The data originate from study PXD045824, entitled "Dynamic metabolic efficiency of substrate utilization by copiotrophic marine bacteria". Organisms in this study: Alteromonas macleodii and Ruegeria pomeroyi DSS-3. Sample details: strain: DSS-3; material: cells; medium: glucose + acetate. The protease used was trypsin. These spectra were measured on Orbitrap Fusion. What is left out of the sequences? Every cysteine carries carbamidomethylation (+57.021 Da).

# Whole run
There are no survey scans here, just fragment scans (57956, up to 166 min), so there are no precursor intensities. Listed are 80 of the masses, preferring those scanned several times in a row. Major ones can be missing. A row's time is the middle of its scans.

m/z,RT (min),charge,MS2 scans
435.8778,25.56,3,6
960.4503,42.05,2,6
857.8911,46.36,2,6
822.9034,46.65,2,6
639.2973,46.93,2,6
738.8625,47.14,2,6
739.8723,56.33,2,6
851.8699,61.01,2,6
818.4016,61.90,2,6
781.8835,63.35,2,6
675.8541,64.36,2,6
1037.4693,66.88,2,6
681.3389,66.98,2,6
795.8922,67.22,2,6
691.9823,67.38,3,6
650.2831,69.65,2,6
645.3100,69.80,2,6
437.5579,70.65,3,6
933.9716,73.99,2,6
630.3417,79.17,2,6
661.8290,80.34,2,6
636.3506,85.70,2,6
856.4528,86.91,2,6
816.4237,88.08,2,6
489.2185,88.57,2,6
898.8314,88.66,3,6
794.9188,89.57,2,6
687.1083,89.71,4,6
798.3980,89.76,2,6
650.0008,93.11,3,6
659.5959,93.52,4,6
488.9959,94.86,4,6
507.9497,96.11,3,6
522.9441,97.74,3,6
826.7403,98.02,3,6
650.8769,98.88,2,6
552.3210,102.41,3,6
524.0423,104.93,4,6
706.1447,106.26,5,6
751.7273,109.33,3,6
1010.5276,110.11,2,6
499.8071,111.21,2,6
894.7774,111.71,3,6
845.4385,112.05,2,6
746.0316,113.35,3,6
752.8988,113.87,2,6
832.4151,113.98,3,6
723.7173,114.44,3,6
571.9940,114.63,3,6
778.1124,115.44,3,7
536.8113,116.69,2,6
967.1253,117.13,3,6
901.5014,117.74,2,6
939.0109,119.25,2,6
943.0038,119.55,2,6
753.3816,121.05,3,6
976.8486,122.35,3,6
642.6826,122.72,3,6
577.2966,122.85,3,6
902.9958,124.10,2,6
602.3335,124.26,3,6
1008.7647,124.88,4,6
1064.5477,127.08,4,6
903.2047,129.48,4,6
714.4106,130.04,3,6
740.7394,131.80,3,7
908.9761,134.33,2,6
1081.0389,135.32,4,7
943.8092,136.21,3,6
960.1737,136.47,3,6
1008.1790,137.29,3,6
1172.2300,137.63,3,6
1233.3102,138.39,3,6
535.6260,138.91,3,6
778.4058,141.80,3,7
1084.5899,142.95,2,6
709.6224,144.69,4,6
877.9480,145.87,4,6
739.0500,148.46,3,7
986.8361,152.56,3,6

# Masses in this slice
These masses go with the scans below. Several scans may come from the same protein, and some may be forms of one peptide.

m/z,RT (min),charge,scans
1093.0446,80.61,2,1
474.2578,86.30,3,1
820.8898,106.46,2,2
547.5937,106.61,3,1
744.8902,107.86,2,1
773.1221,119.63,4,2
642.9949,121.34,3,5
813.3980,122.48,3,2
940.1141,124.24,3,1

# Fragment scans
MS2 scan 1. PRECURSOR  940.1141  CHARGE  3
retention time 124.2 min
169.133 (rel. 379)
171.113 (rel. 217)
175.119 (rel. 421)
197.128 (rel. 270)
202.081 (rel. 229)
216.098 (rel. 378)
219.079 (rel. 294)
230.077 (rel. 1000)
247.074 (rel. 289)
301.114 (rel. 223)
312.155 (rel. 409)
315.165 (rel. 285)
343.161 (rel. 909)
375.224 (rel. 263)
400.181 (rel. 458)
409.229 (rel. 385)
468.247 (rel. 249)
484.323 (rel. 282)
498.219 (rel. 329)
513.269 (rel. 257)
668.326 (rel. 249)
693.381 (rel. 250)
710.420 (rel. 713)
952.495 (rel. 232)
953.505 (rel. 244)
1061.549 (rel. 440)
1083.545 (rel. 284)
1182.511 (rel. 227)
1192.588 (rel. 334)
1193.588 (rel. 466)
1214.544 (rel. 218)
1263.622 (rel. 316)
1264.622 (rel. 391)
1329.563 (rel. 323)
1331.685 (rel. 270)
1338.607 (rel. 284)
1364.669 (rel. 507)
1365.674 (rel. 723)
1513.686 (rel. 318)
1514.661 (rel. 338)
Fragment matches: 175.12: y1 +R | 409.23: y3 +PH | 693.38: y6 +GLN | 1214.54: y10 | 1329.56: y11 +D | 1513.69: y13 +AI | 230.08: b2 +ND | 343.16: b3 +L | 202.08: a2 | 315.17: a3 | 498.22: int. PDGLD
Proposed peptide: NDLPDGLDLGPVVAIDCETMGLNPHR (fairly high)
Source protein: Exonuclease, putative (SPO0083, Q5LWM8)
Probable second peptide in the scan: VADNITAMSDGNLTVDLK/2 at m/z 938.97, with 171.11: b2 | 375.22: y3 | 400.18: b4 | 513.27: b5 | 1061.55: y10 | 1192.59: y11 | 1263.62: y12 | 1364.67: y13

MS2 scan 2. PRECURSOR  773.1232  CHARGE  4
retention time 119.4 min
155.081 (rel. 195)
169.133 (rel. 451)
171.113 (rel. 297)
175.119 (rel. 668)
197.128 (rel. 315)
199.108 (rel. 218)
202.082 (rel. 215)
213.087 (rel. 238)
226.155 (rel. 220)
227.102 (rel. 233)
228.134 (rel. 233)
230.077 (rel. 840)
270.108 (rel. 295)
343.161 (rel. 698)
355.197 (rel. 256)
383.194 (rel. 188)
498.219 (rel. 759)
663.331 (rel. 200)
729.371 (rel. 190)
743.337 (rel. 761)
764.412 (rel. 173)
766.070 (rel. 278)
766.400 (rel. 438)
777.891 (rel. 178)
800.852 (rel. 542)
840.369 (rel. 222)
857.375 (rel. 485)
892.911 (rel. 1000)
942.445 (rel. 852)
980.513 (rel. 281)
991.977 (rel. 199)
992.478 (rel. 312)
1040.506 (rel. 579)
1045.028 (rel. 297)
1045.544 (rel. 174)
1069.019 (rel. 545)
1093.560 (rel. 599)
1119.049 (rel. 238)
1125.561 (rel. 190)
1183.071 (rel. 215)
Compared with scan 1, this peptide measures about 271.14 Da heavier. Shared peaks include that scan's b2, b3 and y1.
Fragment matches: 175.12: y1 +R | 743.34: y12++ | 800.85: y13++ +D | 892.91: y15++ +AI | 942.45: y16++ +V | 991.98: y17++ +V | 1040.51: y18++ +P | 1069.02: y19++ +G | 1125.56: y20++ +L | 1183.07: y21++ +D | 992.48: y27+++ | 230.08: b2 +ND | 343.16: b3 +L | 840.37: b8 | 202.08: a2 | 155.08: int. GP | 169.13: int. PV-CO | 171.11: int. GL | 197.13: int. PV | 213.09: int. PD | 228.13: int. LN | 270.11: int. PDG | 383.19: int. LPDG | 498.22: int. PDGLD
Proposed peptide: NDLPDGLDLGPVVAIDCETMGLNPHRDR (high)
Source protein: Exonuclease, putative (SPO0083, Q5LWM8)

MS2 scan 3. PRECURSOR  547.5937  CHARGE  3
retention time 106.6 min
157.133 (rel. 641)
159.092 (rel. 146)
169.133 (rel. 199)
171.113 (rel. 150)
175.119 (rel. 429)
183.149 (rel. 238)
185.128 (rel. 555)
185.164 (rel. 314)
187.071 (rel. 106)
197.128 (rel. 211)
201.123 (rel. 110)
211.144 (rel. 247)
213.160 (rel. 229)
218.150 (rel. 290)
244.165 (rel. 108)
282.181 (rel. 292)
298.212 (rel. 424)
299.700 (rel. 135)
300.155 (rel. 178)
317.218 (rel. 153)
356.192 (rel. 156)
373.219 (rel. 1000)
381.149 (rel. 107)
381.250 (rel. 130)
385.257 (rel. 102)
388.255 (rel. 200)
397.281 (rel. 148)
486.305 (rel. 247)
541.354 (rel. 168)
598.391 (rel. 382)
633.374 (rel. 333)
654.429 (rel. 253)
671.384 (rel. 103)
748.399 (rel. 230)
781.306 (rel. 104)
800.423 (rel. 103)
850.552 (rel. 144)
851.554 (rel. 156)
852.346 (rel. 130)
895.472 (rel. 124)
Fragment matches: 175.12: y1 +R | 373.22: y3 +PT | 486.31: y4 +L | 633.37: y5 +F | 748.40: y6 +D | 895.47: y7 +F | 187.07: b2 +AD | 300.16: b3 +L | 356.19: y3-NH3
Proposed peptide: ADLAQSCFDFLPTR (high)
Source protein: Exonuclease, putative (SPO0083, Q5LWM8)

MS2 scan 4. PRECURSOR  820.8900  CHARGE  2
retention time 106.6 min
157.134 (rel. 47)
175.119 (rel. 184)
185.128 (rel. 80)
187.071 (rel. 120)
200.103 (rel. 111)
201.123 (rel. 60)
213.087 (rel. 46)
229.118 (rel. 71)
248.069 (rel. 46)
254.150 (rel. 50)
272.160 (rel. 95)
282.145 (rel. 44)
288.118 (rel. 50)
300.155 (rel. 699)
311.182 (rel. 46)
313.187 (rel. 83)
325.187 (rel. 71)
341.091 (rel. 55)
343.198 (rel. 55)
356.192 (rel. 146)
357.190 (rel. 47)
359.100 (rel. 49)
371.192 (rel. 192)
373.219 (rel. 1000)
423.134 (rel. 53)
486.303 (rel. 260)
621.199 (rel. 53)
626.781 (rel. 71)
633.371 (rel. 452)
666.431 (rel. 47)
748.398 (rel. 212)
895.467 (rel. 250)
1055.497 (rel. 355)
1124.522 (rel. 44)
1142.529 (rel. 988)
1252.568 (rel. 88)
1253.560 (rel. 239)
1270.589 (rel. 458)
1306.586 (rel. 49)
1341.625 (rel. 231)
The same neutral mass as scan 3, at another charge and at about the same time. Recurring here: that scan's b2, b3, y1, y3, y4, y5, y6 and y7.
Fragment matches: 175.12: y1 +R | 373.22: y3 +PT | 486.30: y4 +L | 633.37: y5 +F | 748.40: y6 +D | 895.47: y7 +F | 1055.50: y8 +C | 1142.53: y9 +S | 1270.59: y10 +Q | 1341.63: y11 +A | 187.07: b2 +AD | 300.16: b3 +L | 371.19: b4 +A | 356.19: y3-NH3 | 1124.52: y9-H2O | 1252.57: y10-H2O | 1253.56: y10-NH3 | 282.15: b3-H2O | 272.16: a3 | 343.20: a4 | 157.13: int. LA-CO | 185.13: int. LA | 200.10: int. AQ | 201.12: int. DL-CO | 229.12: int. DL | 248.07: int. SC | 313.19: int. LAQ | 423.13: int. CFD
Proposed peptide: ADLAQSCFDFLPTR (high)
Source protein: Exonuclease, putative (SPO0083, Q5LWM8)

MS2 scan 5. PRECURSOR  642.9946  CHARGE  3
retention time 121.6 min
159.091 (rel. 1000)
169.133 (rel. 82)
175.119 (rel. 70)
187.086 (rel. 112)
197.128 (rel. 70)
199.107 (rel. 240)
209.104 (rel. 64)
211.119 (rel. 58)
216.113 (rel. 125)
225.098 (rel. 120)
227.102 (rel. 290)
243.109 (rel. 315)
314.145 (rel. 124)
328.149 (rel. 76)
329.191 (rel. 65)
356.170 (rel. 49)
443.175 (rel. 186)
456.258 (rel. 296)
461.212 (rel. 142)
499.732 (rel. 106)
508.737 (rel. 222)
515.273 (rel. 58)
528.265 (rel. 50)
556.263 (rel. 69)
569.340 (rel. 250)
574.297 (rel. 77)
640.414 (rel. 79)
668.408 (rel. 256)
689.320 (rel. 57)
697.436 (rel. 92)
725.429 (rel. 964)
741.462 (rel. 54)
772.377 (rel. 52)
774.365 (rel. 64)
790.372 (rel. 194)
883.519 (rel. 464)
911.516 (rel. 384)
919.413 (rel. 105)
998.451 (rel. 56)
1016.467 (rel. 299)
Fragment matches: 243.11: y2 +HS | 314.15: y3 +A | 461.21: y4 +F | 574.30: y5 +I | 689.32: y6 +D | 790.37: y7 +T | 919.41: y8 +E | 1016.47: y9 +P | 508.74: y9++ | 456.26: b4 | 569.34: b5 +L | 668.41: b6 +V | 725.43: b7 +G | 911.52: b8 +W | 225.10: y2-H2O | 998.45: y9-H2O | 499.73: y9-H2O++ | 211.12: b2-NH3 | 640.41: a6 | 697.44: a7 | 883.52: a8 | 199.11: int. PE-CO | 209.10: int. AH | 227.10: int. PE | 328.15: int. PET | 356.17: int. FAH | 443.18: int. PETD | 556.26: int. PETDI | 159.09: Imm-W
Proposed peptide: ARLDLVGWPETDIFAHS (high)
Source protein: Exonuclease, putative (SPO0083, Q5LWM8)

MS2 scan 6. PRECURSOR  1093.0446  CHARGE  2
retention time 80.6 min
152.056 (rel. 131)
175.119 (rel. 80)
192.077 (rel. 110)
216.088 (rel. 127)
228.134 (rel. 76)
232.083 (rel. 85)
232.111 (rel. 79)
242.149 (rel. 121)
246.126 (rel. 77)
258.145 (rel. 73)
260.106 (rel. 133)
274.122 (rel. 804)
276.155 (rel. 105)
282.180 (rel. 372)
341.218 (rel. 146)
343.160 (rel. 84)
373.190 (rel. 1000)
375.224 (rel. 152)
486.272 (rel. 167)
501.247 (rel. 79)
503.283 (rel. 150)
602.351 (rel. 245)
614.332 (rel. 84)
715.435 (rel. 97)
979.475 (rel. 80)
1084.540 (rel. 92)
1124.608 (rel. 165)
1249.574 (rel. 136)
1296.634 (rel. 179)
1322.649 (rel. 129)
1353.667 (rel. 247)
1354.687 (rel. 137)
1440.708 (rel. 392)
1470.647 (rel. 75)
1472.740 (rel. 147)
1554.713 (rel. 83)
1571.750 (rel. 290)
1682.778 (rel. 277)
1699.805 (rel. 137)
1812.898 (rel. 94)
Fragment matches: 276.16: y2 +EK | 375.22: y3 +V | 503.28: y4 +Q | 602.35: y5 +V | 715.44: y6 +I | 1124.61: y10 | 1353.67: y13 +GGD | 1440.71: y14 +S | 1571.75: y15 +M | 1699.81: y16 +Q | 1812.90: y17 +I | 274.12: b2 +LC | 373.19: b3 +V | 486.27: b4 +I | 614.33: b5 +Q | 1470.65: b14 | 258.15: y2-H2O | 1554.71: y15-NH3 | 246.13: a2 | 228.13: int. VQ | 232.11: int. CV-CO | 242.15: int. IQ | 260.11: int. CV | 341.22: int. VIQ | 501.25: int. CVIQ
Proposed peptide: LCVIQMSGGDGNTHIVQVEK (high)
Source protein: Exonuclease, putative (SPO0083, Q5LWM8)

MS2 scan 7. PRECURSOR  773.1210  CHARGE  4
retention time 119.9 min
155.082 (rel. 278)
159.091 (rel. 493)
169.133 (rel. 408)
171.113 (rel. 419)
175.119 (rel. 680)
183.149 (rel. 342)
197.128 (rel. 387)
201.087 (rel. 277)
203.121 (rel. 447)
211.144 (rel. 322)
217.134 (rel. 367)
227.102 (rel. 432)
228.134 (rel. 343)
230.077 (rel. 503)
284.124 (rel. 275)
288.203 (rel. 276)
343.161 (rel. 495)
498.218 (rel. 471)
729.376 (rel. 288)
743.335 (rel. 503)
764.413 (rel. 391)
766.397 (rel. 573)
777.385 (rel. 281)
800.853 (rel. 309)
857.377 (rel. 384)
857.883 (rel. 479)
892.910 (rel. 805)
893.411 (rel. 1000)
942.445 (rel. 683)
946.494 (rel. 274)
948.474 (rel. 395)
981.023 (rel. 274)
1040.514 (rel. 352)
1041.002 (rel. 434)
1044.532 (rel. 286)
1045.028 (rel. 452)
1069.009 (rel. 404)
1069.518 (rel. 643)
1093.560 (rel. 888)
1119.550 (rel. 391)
Same precursor as scan 2 and at about the same time. Recurring here: scan 2's b3, y1, y12++, y13++, y15++, y16++, y18++ and y19++.
Fragment matches: 175.12: y1 +R | 743.34: y12++ | 800.85: y13++ +D | 892.91: y15++ +AI | 942.45: y16++ +V | 1040.51: y18++ +PV | 1069.01: y19++ +G | 230.08: b2 +ND | 343.16: b3 +L | 946.49: y8-H2O | 498.22: int. PDGLD | 893.41: y15++ isotope | 1069.52: y19++ isotope
Proposed peptide: NDLPDGLDLGPVVAIDCETMGLNPHRDR (fairly high)
Source protein: Exonuclease, putative (SPO0083, Q5LWM8)

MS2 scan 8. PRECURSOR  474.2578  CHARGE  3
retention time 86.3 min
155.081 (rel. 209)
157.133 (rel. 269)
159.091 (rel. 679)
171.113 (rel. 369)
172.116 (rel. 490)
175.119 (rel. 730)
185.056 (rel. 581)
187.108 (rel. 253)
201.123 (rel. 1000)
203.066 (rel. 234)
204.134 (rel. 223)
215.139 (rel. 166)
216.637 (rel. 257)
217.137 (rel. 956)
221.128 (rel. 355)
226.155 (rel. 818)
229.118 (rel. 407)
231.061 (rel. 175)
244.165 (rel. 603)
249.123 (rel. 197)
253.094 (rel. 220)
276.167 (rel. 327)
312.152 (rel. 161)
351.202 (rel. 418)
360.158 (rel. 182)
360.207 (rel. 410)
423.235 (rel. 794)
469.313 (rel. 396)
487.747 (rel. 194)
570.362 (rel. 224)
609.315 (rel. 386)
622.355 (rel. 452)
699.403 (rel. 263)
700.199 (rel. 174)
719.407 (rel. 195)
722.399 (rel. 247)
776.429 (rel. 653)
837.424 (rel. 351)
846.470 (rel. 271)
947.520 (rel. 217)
Fragment matches: -
Proposed peptide: no reliable match
Part of the spectrum fits: MLDLTFETPKPK/3 at m/z 473.92, with 244.17: y2 | 360.16: b3 | 469.31: y4 | 570.36: y5 | 699.40: y6 | 846.47: y7 | 947.52: y8

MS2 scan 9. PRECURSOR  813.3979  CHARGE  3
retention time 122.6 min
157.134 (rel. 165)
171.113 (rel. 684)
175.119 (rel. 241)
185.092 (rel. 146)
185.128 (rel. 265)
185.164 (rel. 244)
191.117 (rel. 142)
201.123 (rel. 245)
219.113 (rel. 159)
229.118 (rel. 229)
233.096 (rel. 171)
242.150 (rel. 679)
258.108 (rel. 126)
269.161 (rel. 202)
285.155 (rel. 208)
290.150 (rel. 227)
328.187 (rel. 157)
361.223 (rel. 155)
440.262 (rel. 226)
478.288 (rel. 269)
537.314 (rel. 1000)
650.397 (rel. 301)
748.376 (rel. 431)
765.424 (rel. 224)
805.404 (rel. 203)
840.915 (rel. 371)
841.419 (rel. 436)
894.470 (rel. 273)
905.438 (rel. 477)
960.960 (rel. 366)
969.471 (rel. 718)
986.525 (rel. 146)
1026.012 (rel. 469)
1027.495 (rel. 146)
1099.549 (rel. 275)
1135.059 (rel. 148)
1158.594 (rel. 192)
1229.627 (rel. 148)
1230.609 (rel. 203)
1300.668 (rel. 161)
Fragment matches: -
Proposed peptide: no confident match

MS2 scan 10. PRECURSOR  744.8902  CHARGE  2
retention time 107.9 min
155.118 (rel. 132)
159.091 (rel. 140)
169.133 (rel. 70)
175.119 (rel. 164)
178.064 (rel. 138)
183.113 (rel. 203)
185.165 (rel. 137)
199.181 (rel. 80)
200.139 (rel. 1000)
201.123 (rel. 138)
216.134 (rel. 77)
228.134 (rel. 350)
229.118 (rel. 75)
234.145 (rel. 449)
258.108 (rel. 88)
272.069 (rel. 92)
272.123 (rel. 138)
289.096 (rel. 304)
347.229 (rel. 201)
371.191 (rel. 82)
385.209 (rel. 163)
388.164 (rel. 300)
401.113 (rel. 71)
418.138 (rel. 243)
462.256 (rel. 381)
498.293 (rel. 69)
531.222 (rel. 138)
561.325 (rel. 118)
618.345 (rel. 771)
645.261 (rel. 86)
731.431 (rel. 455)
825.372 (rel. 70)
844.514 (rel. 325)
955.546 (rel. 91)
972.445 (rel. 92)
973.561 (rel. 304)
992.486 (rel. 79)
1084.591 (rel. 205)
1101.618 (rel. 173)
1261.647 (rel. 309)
Fragment matches: 234.15: y2 +SK | 347.23: y3 +I | 462.26: y4 +D | 561.33: y5 +V | 618.35: y6 +G | 731.43: y7 +L | 844.51: y8 +L | 973.56: y9 +E | 1101.62: y10 +Q | 1261.65: y11 +C | 228.13: b2 +NL | 388.16: b3 +C | 645.26: b5 +QE | 216.13: y2-H2O | 955.55: y9-H2O | 1084.59: y10-NH3 | 200.14: a2 | 183.11: int. IS-H2O | 201.12: int. IS | 229.12: int. DI | 258.11: int. QE | 272.12: int. GVD | 289.10: int. CQ | 371.19: int. QEL | 385.21: int. LGVD | 418.14: int. CQE | 531.22: int. LCQE
Proposed peptide: NLCQELLGVDISK (high)
Source protein: Exonuclease, putative (SPO0083, Q5LWM8)

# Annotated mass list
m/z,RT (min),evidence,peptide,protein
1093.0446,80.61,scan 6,LCVIQMSGGDGNTHIVQVEK,"Exonuclease, putative (Q5LWM8)"
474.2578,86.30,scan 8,no label,-
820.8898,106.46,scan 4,ADLAQSCFDFLPTR,"Exonuclease, putative (Q5LWM8)"
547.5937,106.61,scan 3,ADLAQSCFDFLPTR,"Exonuclease, putative (Q5LWM8)"
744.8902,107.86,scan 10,NLCQELLGVDISK,"Exonuclease, putative (Q5LWM8)"
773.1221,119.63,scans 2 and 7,NDLPDGLDLGPVVAIDCETMGLNPHRDR,"Exonuclease, putative (Q5LWM8)"
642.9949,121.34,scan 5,ARLDLVGWPETDIFAHS,"Exonuclease, putative (Q5LWM8)"
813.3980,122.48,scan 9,no label,-
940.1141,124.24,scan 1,NDLPDGLDLGPVVAIDCETMGLNPHR,"Exonuclease, putative (Q5LWM8)"

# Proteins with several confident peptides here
- Scans 1, 2, 3, 4, 5, 6, 7 and 10: 6 peptides of Exonuclease, putative (SPO0083, Q5LWM8). These scans cover residues 8-55, 118-130 and 174-204 of its 204 residues.